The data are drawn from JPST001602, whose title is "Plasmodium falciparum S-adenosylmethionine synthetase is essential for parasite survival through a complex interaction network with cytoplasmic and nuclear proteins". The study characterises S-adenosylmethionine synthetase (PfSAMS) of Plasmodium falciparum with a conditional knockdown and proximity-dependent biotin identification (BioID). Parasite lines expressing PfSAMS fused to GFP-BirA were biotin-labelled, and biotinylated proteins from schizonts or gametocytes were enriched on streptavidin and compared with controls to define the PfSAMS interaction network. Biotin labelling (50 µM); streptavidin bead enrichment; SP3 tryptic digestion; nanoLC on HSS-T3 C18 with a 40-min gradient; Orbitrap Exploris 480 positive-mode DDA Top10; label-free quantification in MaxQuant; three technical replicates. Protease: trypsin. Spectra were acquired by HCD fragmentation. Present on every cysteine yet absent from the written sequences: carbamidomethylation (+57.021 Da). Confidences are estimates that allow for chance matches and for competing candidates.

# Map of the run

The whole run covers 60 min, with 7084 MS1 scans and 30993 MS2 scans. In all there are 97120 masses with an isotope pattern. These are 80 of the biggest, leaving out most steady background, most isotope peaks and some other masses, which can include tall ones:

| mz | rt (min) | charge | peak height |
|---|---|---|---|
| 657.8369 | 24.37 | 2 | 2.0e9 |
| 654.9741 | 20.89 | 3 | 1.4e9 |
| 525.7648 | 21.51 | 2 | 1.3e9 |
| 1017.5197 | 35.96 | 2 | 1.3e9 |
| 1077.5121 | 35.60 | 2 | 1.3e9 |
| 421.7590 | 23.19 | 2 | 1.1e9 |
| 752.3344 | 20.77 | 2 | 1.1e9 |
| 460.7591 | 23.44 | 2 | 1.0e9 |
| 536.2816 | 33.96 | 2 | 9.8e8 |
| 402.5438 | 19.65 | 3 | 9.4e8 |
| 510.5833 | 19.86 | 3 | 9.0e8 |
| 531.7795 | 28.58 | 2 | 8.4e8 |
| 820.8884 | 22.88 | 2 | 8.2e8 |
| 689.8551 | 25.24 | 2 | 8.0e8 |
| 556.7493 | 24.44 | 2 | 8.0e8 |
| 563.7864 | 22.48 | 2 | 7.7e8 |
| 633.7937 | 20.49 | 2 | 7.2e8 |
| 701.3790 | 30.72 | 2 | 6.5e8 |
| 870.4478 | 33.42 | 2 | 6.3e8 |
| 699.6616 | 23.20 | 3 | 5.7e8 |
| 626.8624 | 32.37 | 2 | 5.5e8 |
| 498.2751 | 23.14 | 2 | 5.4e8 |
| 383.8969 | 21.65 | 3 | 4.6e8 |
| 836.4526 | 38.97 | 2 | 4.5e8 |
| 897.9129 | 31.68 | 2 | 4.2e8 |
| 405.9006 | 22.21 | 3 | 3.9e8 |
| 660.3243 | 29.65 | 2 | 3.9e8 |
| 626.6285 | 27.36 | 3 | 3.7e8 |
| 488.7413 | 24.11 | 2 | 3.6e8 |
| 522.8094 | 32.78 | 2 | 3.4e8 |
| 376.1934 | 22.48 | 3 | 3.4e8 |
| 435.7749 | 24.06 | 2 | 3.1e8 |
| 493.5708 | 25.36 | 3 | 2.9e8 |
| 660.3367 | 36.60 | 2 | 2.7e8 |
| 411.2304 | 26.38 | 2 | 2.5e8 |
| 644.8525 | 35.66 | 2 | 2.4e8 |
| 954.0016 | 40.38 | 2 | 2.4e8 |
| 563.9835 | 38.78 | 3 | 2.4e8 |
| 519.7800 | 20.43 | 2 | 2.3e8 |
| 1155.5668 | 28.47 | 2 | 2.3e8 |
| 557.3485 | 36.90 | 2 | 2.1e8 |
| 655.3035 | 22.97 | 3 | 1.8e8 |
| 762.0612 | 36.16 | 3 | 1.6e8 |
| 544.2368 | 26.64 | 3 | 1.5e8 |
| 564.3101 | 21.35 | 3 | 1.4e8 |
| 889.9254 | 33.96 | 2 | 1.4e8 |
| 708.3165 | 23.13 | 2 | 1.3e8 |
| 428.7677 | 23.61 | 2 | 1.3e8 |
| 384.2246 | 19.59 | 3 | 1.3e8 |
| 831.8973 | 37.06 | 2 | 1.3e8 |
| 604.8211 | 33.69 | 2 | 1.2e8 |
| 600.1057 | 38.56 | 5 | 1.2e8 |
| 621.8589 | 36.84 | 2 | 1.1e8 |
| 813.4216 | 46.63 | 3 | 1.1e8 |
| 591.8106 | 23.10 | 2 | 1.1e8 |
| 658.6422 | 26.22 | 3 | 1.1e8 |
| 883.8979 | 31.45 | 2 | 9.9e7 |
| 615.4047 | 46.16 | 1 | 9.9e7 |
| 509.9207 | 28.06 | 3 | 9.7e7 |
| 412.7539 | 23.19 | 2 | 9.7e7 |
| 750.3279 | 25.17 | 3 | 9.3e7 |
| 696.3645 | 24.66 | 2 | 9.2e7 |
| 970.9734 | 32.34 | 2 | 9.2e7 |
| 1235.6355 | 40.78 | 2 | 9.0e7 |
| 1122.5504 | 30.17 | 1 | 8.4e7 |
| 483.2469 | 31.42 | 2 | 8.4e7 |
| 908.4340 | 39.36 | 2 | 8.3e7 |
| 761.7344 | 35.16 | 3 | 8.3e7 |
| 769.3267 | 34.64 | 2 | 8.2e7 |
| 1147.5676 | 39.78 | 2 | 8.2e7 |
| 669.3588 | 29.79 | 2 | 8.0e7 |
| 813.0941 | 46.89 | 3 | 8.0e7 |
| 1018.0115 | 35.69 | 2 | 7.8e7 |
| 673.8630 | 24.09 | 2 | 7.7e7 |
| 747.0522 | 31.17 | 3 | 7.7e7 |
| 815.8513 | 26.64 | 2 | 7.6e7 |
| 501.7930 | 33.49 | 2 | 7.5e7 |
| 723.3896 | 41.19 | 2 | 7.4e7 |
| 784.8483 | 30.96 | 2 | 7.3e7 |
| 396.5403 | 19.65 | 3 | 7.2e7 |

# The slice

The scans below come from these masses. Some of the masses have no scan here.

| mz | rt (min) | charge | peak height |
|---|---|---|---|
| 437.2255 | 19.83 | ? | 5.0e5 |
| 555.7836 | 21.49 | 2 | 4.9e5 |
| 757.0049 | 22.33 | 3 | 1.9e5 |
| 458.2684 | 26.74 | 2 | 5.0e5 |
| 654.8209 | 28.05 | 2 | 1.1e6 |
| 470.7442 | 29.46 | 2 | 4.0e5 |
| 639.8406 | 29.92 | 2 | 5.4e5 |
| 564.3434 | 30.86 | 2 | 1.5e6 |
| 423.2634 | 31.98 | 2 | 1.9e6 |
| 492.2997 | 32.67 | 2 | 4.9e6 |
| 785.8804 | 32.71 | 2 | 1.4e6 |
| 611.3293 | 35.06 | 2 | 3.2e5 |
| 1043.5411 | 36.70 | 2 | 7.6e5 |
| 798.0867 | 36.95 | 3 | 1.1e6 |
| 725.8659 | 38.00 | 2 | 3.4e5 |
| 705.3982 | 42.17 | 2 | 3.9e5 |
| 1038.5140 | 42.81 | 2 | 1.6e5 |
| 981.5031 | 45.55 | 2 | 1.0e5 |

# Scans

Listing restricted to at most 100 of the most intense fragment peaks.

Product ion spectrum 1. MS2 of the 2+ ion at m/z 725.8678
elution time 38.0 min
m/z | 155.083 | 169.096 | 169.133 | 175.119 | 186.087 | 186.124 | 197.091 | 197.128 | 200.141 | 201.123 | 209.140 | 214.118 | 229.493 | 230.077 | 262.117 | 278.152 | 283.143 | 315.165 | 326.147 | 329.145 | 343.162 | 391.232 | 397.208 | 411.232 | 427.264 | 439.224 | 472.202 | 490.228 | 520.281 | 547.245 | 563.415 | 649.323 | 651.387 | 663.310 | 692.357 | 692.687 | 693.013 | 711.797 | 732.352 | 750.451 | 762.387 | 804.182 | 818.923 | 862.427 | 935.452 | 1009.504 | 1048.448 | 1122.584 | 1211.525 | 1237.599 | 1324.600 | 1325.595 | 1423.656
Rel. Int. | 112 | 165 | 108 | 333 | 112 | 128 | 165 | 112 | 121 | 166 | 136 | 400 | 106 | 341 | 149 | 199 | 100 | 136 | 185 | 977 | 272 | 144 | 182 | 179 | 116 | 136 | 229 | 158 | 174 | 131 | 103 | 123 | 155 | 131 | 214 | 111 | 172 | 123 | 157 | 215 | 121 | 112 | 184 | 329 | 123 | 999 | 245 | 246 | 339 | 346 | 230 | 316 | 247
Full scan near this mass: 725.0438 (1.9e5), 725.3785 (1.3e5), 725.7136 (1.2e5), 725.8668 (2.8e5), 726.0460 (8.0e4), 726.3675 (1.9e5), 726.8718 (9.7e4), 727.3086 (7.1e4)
What each peak is: 186.124 -> a2; 197.091 -> b2-NH3; 214.118 -> b2; 278.152 -> y2; 329.145 -> b3; 343.162 -> int NDI; 391.232 -> y3; 472.202 -> int NVEE; 490.228 -> int NDIF; 520.281 -> y4; 649.323 -> y5; 862.427 -> y7; 1009.504 -> y8; 1122.584 -> y9; 1237.599 -> y10
Assignment: VNDIFNVEEIMK - near certain
Probable second peptide in the scan: VPGGNILVVLYDEEKEQDR (3+), giving 175.119 -> y1; 197.128 -> b2; 547.245 -> y4; 750.451 -> b8; 1048.448 -> y8; 1324.600 -> y10

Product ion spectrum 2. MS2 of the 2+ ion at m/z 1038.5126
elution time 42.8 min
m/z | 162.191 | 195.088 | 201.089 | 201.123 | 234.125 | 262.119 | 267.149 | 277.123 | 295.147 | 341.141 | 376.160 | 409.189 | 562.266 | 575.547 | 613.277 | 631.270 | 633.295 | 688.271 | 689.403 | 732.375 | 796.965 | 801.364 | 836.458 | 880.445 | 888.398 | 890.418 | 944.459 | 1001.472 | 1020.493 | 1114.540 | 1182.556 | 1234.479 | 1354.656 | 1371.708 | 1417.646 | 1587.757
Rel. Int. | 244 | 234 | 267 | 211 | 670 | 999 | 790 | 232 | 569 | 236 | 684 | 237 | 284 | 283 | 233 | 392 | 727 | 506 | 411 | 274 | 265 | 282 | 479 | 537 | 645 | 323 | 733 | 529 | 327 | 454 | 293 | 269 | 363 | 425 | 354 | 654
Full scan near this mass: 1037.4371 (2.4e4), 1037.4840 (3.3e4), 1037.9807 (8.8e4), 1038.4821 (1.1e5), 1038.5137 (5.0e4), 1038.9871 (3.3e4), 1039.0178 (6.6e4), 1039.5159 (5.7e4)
What each peak is: 195.088 -> int GH; 201.123 -> int SI; 234.125 -> a2; 262.119 -> b2; 376.160 -> b3; 688.271 -> y6; 801.364 -> y7; 888.398 -> y8; 944.459 -> b9-H2O; 1001.472 -> y9; 1114.540 -> y10; 1371.708 -> y13; 1587.757 -> y15
Assignment: NFNIDTGSILISIGHIDSC - near certain

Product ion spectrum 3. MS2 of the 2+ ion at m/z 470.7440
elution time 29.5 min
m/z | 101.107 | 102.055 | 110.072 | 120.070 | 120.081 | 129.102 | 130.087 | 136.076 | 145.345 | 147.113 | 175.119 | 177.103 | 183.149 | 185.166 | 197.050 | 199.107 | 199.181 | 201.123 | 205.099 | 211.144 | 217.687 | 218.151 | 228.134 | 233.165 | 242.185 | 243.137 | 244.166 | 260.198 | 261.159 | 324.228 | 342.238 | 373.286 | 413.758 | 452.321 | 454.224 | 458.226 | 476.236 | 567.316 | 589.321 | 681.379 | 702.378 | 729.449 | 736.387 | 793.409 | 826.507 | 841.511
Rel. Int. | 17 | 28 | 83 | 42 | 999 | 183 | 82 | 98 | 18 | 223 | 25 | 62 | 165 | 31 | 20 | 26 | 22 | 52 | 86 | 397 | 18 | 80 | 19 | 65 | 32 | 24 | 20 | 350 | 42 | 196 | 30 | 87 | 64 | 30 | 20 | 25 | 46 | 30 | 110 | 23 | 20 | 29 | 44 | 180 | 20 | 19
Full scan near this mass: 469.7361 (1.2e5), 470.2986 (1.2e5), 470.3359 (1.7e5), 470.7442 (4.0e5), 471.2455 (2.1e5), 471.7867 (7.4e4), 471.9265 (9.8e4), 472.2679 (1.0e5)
What each peak is: 101.107 -> immonium K; 102.055 -> immonium E; 120.081 -> immonium F; 129.102 -> y1-H2O; 130.087 -> y1-NH3; 147.113 -> y1; 177.103 -> a2; 201.123 -> y2-NH3; 205.099 -> b2; 218.151 -> y2; 233.165 -> int FL-CO; 243.137 -> int LE; 261.159 -> int FL; 458.226 -> y4-H2O; 476.236 -> y4; 589.321 -> y5; 736.387 -> y6; 793.409 -> y7
Assignment: FGFLEEAK - near certain

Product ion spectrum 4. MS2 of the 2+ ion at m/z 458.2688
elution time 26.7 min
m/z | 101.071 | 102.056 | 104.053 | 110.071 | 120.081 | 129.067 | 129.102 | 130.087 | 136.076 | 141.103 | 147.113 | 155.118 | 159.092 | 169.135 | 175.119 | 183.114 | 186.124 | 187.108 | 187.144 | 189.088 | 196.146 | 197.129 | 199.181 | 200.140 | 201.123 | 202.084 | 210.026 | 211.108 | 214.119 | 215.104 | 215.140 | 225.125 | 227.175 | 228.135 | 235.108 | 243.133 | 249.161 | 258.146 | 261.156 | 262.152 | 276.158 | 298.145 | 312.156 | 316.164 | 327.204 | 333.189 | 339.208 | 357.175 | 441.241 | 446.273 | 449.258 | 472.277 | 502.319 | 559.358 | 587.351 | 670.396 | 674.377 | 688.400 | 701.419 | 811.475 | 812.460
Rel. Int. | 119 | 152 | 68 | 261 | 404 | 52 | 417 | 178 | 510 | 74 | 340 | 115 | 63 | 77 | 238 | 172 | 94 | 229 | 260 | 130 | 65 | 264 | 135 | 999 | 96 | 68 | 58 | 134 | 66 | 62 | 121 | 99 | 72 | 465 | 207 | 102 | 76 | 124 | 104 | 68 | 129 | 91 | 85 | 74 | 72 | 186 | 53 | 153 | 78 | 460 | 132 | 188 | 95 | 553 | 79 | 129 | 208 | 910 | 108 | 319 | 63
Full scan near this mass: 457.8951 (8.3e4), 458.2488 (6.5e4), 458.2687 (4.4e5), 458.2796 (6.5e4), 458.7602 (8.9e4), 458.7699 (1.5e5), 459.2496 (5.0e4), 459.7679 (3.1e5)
What each peak is: 102.056 -> immonium E; 175.119 -> y1; 200.140 -> a2; 211.108 -> b2-NH3; 228.135 -> b2; 262.152 -> y2; 316.164 -> y3-NH3; 333.189 -> y3; 357.175 -> b3; 446.273 -> y4; 449.258 -> p-H2O(2+); 559.358 -> y5; 670.396 -> y6-H2O; 688.400 -> y6
Assignment: NLEILASR - near certain

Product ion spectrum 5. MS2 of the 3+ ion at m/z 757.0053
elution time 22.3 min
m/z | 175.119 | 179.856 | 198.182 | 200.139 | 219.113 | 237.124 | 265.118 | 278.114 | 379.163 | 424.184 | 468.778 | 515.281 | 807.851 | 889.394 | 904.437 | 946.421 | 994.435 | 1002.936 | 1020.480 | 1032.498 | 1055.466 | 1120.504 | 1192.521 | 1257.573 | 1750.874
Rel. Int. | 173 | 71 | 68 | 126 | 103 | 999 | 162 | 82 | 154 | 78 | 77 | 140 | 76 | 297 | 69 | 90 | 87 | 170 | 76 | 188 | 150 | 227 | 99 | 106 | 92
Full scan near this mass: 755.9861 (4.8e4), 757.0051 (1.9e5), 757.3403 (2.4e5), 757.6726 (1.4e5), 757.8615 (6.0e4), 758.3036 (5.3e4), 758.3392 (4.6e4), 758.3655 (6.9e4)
What each peak is: 175.119 -> y1; 237.124 -> a2; 265.118 -> b2; 278.114 -> int YN; 379.163 -> b3; 807.851 -> y13(2+); 889.394 -> y14(2+); 904.437 -> y7; 994.435 -> b8-H2O; 1002.936 -> y16(2+); 1120.504 -> y9; 1257.573 -> y10
Assignment: TYNIYNNEHTDQCNDVIR - very likely

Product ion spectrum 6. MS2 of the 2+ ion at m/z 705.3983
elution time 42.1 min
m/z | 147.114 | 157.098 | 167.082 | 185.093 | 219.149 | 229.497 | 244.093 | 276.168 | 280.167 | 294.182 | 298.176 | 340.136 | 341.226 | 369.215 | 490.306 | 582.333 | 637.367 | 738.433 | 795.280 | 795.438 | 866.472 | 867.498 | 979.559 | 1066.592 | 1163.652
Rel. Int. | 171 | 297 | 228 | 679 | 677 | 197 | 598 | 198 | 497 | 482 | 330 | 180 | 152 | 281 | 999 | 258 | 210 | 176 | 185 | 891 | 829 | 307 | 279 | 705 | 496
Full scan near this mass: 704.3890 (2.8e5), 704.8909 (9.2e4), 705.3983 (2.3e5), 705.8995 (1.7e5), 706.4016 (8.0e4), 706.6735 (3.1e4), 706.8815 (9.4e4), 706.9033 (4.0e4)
What each peak is: 147.114 -> y1; 157.098 -> int PS-CO; 167.082 -> int PS-H2O; 185.093 -> int PS; 219.149 -> a2; 280.167 -> int PSL-H2O; 294.182 -> y2; 298.176 -> int PSL; 369.215 -> int PSLA; 490.306 -> y4; 582.333 -> y11(2+); 637.367 -> y5; 738.433 -> y6; 795.438 -> y7; 866.472 -> y8; 979.559 -> y9; 1066.592 -> y10; 1163.652 -> y11
Assignment: VFPSLAGTFPVFK - near certain

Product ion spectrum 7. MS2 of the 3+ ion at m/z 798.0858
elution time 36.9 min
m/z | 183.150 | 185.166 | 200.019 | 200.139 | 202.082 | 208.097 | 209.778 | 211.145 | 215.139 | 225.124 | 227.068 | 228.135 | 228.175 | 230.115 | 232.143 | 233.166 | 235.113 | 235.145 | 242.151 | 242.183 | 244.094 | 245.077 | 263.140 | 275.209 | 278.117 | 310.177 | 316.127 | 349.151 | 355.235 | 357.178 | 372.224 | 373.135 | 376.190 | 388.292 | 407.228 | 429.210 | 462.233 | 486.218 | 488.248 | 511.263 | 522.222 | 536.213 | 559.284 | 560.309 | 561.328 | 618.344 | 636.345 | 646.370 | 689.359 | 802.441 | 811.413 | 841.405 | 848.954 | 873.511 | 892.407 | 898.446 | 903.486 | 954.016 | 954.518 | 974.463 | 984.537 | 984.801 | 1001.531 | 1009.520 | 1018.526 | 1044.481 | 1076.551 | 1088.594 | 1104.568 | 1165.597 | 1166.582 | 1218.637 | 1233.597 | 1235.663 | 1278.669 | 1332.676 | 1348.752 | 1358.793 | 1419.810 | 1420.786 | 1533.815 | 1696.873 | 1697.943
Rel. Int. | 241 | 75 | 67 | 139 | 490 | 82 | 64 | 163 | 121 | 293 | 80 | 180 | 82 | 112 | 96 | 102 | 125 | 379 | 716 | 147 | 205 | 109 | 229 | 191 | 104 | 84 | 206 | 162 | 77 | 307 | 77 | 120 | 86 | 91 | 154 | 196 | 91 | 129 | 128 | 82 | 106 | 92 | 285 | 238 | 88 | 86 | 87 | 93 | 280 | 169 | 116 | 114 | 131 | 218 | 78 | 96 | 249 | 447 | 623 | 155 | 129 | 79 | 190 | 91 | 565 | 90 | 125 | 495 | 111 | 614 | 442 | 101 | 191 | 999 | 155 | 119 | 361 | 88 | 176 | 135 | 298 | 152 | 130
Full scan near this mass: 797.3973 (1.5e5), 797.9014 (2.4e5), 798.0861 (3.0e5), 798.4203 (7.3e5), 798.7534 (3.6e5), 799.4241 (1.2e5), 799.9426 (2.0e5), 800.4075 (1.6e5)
What each peak is: 225.124 -> b2-NH3; 242.151 -> b2; 275.209 -> y2; 349.151 -> int YNA; 357.178 -> b3; 373.135 -> int QDE; 388.292 -> y3; 462.233 -> int LYNA; 486.218 -> b4; 488.248 -> int PLYN; 559.284 -> int PLYNA; 618.344 -> y10(2+); 646.370 -> y5; 841.405 -> b7-H2O; 848.954 -> y14(2+); 873.511 -> y7; 954.016 -> y16(2+); 954.518 -> y16(2+) isotope; 984.537 -> y8-NH3; 1009.520 -> y17-H2O(2+); 1018.526 -> y17(2+); 1044.481 -> b9; 1088.594 -> y9; 1218.637 -> y10-NH3; 1235.663 -> y10; 1348.752 -> y11; 1419.810 -> y12; 1533.815 -> y13; 1696.873 -> y14
Assignment: LQDEPLYNAIFSQNLEEIKK - near certain
Probable second peptide in the scan: VYVELQELVMDEK (2+), giving 263.140 -> b2; 522.222 -> y4; 1104.568 -> y9; 1233.597 -> y10; 1332.676 -> y11

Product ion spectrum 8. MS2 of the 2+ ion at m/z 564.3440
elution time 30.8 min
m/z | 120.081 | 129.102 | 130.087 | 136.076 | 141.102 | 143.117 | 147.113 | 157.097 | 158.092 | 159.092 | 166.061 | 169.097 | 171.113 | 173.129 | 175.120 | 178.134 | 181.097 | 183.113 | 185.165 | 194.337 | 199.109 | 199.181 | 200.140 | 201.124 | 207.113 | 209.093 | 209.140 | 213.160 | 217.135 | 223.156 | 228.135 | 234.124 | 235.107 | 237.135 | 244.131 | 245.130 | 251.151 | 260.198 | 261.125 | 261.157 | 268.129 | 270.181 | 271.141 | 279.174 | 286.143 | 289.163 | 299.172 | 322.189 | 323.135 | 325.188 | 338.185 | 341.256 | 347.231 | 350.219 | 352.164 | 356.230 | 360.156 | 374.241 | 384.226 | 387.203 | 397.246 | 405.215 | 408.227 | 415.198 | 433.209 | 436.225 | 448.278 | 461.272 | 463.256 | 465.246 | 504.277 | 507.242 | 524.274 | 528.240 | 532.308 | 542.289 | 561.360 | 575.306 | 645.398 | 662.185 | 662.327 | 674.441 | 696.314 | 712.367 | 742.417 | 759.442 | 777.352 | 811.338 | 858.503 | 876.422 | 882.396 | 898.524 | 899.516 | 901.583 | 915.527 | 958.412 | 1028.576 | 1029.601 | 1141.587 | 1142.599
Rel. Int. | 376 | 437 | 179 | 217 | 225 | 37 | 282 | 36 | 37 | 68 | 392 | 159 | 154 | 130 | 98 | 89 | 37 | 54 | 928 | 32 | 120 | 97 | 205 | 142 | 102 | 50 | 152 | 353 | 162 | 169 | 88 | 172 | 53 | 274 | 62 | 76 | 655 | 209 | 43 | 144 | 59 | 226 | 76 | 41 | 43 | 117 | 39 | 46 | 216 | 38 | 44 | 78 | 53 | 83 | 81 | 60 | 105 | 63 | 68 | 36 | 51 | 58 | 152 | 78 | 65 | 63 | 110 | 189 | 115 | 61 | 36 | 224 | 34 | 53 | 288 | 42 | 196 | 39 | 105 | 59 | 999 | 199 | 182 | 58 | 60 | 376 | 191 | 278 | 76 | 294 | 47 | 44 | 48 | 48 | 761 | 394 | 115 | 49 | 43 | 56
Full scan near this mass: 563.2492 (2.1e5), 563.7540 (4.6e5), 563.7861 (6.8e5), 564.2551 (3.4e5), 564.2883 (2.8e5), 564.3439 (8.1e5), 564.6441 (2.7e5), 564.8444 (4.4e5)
What each peak is: 129.102 -> y1-H2O; 130.087 -> y1-NH3; 147.113 -> y1; 185.165 -> a2; 213.160 -> b2; 244.131 -> y2-NH3; 261.157 -> y2; 270.181 -> b3; 271.141 -> int GVN; 299.172 -> int NIA; 356.230 -> y3-H2O; 374.241 -> y3; 384.226 -> int LGVN; 461.272 -> y4; 532.308 -> y5; 645.398 -> y6; 742.417 -> y7-NH3; 759.442 -> y7; 858.503 -> y8; 915.527 -> y9
Assignment: VLGVNIASLNK - near certain
Probable second peptide in the scan: LHVDPENFR (2+), giving 175.120 -> y1; 251.151 -> b2; 322.189 -> y2; 350.219 -> b3; 465.246 -> b4; 662.327 -> y5; 777.352 -> y6; 876.422 -> y7

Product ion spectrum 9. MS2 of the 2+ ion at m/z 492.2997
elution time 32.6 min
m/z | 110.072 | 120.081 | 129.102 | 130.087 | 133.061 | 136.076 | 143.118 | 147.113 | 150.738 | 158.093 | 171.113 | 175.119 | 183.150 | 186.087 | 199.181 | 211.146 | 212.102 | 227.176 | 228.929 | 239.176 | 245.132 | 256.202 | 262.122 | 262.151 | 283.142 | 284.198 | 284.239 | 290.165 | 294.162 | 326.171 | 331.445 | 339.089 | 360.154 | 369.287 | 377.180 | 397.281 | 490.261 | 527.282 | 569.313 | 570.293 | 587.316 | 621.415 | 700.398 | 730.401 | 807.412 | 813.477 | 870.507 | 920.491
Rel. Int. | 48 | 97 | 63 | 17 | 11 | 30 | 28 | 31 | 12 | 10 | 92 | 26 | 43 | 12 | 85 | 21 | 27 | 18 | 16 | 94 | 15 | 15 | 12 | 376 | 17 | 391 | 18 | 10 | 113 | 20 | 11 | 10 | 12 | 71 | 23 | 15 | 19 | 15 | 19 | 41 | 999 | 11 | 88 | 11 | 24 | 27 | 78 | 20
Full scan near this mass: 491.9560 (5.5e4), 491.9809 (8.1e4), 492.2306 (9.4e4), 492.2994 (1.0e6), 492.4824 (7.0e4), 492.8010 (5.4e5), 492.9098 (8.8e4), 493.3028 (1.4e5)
What each peak is: 143.118 -> a2; 158.093 -> y1-NH3; 171.113 -> b2; 175.119 -> y1; 183.150 -> int IP-CO; 199.181 -> int LI-CO; 211.146 -> int IP; 227.176 -> int LI; 256.202 -> a3; 262.151 -> y2; 284.198 -> b3; 294.162 -> y5(2+); 326.171 -> int PID; 360.154 -> y3-NH3; 369.287 -> a4; 377.180 -> y3; 397.281 -> b4; 490.261 -> y4; 570.293 -> y5-NH3; 587.316 -> y5; 700.398 -> y6; 813.477 -> y7; 870.507 -> y8
Assignment: LGLIPIDSR - near certain

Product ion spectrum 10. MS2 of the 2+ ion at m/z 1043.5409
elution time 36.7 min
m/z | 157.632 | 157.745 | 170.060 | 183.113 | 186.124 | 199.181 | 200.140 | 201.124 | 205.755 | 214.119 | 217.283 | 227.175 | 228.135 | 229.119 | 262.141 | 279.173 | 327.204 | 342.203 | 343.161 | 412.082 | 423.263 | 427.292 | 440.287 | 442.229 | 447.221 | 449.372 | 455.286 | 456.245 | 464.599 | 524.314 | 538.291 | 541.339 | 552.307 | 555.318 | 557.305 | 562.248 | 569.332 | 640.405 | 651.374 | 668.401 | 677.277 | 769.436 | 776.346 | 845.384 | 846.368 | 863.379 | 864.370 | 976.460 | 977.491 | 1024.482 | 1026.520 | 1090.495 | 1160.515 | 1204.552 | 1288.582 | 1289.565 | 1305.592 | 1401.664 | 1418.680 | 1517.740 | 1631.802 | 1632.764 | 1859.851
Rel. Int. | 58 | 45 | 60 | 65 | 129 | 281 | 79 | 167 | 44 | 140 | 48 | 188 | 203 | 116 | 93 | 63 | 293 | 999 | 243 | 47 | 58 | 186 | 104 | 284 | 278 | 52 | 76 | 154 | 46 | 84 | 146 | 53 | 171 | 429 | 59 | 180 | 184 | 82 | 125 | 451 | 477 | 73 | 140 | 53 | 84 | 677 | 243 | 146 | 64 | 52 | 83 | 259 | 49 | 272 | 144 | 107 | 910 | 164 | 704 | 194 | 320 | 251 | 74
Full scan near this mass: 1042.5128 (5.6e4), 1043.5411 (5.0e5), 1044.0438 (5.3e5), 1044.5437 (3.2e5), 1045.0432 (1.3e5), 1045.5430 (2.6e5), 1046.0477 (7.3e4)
What each peak is: 183.113 -> int IS-H2O; 186.124 -> int NV-CO; 199.181 -> a2; 200.140 -> int IN-CO; 201.124 -> int IS; 214.119 -> int NV; 227.175 -> b2; 228.135 -> int IN; 229.119 -> int LD; 262.141 -> y2; 327.204 -> int INV; 342.203 -> b3; 343.161 -> int DIN; 427.292 -> a4; 440.287 -> int INVI; 442.229 -> int DINV; 447.221 -> y4; 455.286 -> b4; 456.245 -> int LDIN; 541.339 -> a5; 552.307 -> b5-NH3; 562.248 -> y5; 569.332 -> b5; 640.405 -> a6; 651.374 -> b6-NH3; 668.401 -> b6; 677.277 -> y6; 776.346 -> y7; 863.379 -> y8; 976.460 -> y9; 1090.495 -> y10; 1204.552 -> y11; 1288.582 -> y12-NH3; 1305.592 -> y12; 1401.664 -> y13-NH3; 1418.680 -> y13; 1517.740 -> y14; 1631.802 -> y15
Assignment: ILDINVITNNISVDDNADK - near certain

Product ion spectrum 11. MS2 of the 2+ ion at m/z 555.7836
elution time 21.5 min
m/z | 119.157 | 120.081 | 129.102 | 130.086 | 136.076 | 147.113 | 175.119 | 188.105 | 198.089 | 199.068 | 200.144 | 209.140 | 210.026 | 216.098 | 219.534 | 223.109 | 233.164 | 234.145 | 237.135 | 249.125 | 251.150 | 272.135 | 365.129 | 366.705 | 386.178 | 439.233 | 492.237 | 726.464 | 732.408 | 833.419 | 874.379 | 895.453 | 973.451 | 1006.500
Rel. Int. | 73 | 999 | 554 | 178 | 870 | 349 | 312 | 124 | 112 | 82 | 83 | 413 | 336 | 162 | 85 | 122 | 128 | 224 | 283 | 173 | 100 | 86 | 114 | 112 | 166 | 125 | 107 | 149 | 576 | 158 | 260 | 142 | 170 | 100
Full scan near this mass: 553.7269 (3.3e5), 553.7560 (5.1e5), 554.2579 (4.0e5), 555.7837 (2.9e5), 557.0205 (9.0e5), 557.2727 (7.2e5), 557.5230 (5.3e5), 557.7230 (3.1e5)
What each peak is: -
Assignment: none found

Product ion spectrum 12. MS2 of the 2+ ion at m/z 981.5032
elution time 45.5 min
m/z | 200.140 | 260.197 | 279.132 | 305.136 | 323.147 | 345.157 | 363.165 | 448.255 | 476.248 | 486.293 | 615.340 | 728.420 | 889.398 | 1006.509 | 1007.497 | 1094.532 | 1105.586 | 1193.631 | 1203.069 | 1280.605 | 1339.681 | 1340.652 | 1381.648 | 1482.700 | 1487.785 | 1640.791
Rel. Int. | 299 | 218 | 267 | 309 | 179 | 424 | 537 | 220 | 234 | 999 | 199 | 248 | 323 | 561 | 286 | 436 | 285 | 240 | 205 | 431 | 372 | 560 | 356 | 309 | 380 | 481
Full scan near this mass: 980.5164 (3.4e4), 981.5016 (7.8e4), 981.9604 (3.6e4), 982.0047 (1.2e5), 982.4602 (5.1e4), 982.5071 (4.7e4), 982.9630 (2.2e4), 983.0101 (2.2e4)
What each peak is: 260.197 -> y2; 345.157 -> b3-H2O; 363.165 -> b3; 448.255 -> a4; 476.248 -> b4; 486.293 -> y4; 615.340 -> y5; 728.420 -> y6; 1006.509 -> y8; 1105.586 -> y9; 1339.681 -> y11
Assignment: FTNLFFSVYDIEPELK - near certain
Probable second peptide in the scan: NAHSATTWSGQYVGGAEAR (2+), giving 323.147 -> b3; 1007.497 -> y10; 1280.605 -> y12; 1381.648 -> y13; 1482.700 -> y14

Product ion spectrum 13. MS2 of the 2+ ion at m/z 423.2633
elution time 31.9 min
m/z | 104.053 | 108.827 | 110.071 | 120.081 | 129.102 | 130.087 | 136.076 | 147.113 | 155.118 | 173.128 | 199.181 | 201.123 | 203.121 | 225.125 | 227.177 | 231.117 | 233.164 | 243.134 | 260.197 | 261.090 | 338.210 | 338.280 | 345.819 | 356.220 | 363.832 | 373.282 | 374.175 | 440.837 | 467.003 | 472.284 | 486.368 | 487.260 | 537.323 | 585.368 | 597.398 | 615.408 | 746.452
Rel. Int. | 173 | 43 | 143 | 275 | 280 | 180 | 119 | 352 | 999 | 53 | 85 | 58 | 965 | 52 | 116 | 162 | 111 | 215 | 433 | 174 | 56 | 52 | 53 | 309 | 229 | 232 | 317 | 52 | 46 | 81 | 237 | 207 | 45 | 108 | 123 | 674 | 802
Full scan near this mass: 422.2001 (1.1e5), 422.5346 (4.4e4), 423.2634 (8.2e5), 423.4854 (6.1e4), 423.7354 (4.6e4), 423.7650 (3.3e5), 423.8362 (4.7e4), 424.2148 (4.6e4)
What each peak is: 104.053 -> immonium M; 129.102 -> y1-H2O; 130.087 -> y1-NH3; 147.113 -> y1; 199.181 -> int LL-CO; 203.121 -> a2; 225.125 -> int EL-H2O; 227.177 -> int LL; 231.117 -> b2; 243.134 -> int EL; 260.197 -> y2; 261.090 -> int ME; 338.210 -> int ELL-H2O; 356.220 -> int ELL; 373.282 -> y3; 374.175 -> int MEL; 486.368 -> y4; 487.260 -> int MELL; 597.398 -> y5-H2O; 615.408 -> y5; 746.452 -> y6
Assignment: VMELLLK - near certain

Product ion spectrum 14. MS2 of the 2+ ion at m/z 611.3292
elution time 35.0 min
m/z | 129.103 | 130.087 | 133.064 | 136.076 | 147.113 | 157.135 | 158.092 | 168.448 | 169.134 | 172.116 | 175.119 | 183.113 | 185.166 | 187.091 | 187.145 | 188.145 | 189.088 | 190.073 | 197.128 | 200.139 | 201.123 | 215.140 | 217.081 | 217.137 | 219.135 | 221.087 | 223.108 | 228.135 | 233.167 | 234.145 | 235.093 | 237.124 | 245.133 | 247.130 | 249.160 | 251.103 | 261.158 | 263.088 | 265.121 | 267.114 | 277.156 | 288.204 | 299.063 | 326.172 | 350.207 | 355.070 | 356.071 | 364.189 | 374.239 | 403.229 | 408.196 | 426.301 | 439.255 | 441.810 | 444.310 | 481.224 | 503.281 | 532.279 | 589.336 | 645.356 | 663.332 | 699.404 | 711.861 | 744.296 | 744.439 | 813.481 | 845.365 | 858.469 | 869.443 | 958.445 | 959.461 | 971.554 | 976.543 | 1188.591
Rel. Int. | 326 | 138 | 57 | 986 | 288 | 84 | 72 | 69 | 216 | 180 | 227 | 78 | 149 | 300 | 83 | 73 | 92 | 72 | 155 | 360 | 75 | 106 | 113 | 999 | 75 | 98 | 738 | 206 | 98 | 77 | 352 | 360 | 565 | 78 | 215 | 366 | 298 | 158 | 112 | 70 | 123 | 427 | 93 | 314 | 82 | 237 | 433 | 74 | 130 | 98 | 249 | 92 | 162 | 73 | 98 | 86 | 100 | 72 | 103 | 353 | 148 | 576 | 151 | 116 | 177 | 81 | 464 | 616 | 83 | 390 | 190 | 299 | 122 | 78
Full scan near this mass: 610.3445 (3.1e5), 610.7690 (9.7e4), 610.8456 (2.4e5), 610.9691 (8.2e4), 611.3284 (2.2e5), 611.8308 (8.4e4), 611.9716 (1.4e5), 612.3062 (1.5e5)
What each peak is: 136.076 -> immonium Y; 158.092 -> y1-NH3; 175.119 -> y1; 223.108 -> a2; 251.103 -> b2; 288.204 -> y2; 364.189 -> b3; 403.229 -> y3; 532.279 -> y4; 645.356 -> y5; 744.439 -> y6; 858.469 -> y7; 971.554 -> y8
Assignment: SYINVIEDLR - near certain

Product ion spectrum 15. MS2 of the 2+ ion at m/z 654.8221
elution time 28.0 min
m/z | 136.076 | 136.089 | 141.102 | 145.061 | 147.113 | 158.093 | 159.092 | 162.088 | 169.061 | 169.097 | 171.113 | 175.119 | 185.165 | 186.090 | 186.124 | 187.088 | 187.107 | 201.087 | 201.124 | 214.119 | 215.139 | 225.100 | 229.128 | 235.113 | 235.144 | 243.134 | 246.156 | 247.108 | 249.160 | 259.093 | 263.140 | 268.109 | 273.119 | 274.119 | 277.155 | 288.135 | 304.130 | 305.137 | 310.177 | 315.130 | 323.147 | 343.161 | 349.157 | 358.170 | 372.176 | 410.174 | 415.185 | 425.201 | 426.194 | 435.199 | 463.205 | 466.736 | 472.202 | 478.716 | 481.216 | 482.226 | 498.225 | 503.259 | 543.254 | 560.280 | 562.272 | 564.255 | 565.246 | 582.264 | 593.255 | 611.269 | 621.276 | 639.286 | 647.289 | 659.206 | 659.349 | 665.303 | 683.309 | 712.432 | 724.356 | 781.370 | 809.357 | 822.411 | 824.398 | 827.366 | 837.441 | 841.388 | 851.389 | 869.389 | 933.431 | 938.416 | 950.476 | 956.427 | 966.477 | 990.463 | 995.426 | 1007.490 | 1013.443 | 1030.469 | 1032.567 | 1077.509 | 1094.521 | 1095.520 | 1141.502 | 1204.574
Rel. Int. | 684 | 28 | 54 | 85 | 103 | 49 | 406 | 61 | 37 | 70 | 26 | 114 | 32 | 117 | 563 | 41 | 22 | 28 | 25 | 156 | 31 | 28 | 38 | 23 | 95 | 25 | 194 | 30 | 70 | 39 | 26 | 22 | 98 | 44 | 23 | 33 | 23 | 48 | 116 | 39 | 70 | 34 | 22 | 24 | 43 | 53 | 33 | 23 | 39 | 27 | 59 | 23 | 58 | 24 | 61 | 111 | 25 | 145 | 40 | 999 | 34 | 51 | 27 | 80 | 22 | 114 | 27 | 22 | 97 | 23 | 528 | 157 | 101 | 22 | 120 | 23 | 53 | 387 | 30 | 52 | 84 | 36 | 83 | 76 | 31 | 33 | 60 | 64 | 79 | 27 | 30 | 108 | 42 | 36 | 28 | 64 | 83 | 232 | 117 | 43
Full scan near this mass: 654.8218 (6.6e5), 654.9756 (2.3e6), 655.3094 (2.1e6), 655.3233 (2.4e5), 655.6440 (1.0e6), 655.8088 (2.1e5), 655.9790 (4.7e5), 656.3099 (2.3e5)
What each peak is: 136.076 -> immonium Y; 147.113 -> y1; 186.124 -> a2; 214.119 -> b2; 310.177 -> y2; 343.161 -> b3; 372.176 -> int EEI; 415.185 -> int IEGD; 425.201 -> y3; 472.202 -> b4; 482.226 -> y4; 593.255 -> y5-H2O; 611.269 -> y5; 724.356 -> y6; 837.441 -> y7; 966.477 -> y8; 1077.509 -> y9-H2O; 1095.520 -> y9
Assignment: NVEEIIEGDYK - near certain
Probable second peptide in the scan: NAHSATTWSGQYVGGAEAR (3+), giving 175.119 -> y1; 246.156 -> y2; 323.147 -> b3; 481.216 -> b5; 503.259 -> y5; 560.280 -> y6; 582.264 -> b6; 659.349 -> y7; 683.309 -> b7; 822.411 -> y8; 869.389 -> b8; 950.476 -> y9; 956.427 -> b9; 1007.490 -> y10; 1013.443 -> b10; 1094.521 -> y11; 1141.502 -> b11

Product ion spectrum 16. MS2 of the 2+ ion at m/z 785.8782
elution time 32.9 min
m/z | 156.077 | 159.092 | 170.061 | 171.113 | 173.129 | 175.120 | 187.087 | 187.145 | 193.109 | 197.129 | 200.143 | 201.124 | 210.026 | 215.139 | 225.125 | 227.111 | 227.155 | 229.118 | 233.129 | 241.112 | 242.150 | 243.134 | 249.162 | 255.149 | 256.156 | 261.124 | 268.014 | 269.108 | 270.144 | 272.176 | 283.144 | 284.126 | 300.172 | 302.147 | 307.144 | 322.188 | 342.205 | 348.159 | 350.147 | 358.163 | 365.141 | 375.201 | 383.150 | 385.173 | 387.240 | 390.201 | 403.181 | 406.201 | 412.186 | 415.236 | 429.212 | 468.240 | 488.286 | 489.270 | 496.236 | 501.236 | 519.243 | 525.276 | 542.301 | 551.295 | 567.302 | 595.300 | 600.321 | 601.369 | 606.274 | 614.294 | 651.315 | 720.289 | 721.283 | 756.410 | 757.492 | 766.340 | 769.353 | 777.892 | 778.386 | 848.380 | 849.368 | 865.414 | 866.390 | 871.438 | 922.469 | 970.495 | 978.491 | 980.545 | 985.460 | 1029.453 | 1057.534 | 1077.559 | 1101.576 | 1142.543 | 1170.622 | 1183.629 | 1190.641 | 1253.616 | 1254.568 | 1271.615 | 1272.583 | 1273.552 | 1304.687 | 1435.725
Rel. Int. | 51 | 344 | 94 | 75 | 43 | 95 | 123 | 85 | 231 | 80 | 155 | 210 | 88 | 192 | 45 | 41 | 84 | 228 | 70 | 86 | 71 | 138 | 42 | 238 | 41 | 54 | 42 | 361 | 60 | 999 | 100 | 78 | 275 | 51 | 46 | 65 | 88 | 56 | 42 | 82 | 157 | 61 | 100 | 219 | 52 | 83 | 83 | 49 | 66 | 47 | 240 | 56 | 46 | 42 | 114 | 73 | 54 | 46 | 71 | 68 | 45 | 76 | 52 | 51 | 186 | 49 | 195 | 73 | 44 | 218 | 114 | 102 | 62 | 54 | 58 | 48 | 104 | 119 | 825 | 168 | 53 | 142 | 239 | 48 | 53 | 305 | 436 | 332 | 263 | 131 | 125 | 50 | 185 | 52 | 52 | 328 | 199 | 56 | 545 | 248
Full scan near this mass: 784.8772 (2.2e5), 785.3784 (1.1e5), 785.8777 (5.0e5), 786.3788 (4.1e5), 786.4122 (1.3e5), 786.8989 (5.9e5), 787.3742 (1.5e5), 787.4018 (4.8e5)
What each peak is: 159.092 -> immonium W; 272.176 -> a2; 300.172 -> b2; 348.159 -> int PYS; 385.173 -> y6(2+); 390.201 -> y3; 406.201 -> int ELY; 429.212 -> b3; 501.236 -> y4-H2O; 519.243 -> y4; 542.301 -> b4; 606.274 -> y5; 720.289 -> int PYSENE; 848.380 -> y7-H2O; 849.368 -> y7-NH3; 866.390 -> y7; 1029.453 -> y8; 1142.543 -> y9; 1254.568 -> y10-NH3
Assignment: WIELYPYSENEK - near certain
Probable second peptide in the scan: DLLEPGCSVLLNNK (2+), giving 229.118 -> b2; 342.205 -> b3; 375.201 -> y3; 488.286 -> y4; 601.369 -> y5; 1101.576 -> y10

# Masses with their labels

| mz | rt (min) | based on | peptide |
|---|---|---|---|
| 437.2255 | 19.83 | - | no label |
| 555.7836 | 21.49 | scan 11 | no label |
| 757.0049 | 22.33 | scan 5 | TYNIYNNEHTDQCNDVIR |
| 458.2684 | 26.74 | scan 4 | NLEILASR |
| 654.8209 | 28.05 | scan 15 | NVEEIIEGDYK |
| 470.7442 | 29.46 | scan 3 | FGFLEEAK |
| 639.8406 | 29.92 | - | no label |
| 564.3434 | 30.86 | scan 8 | VLGVNIASLNK |
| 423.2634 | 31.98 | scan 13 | VMELLLK |
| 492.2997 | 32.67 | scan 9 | LGLIPIDSR |
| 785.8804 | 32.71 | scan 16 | WIELYPYSENEK |
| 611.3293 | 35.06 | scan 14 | SYINVIEDLR |
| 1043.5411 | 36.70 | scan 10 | ILDINVITNNISVDDNADK |
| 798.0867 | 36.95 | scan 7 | LQDEPLYNAIFSQNLEEIKK |
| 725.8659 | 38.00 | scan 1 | VNDIFNVEEIMK |
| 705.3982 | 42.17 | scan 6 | VFPSLAGTFPVFK |
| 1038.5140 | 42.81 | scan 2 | NFNIDTGSILISIGHIDSC |
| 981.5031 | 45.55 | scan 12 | FTNLFFSVYDIEPELK |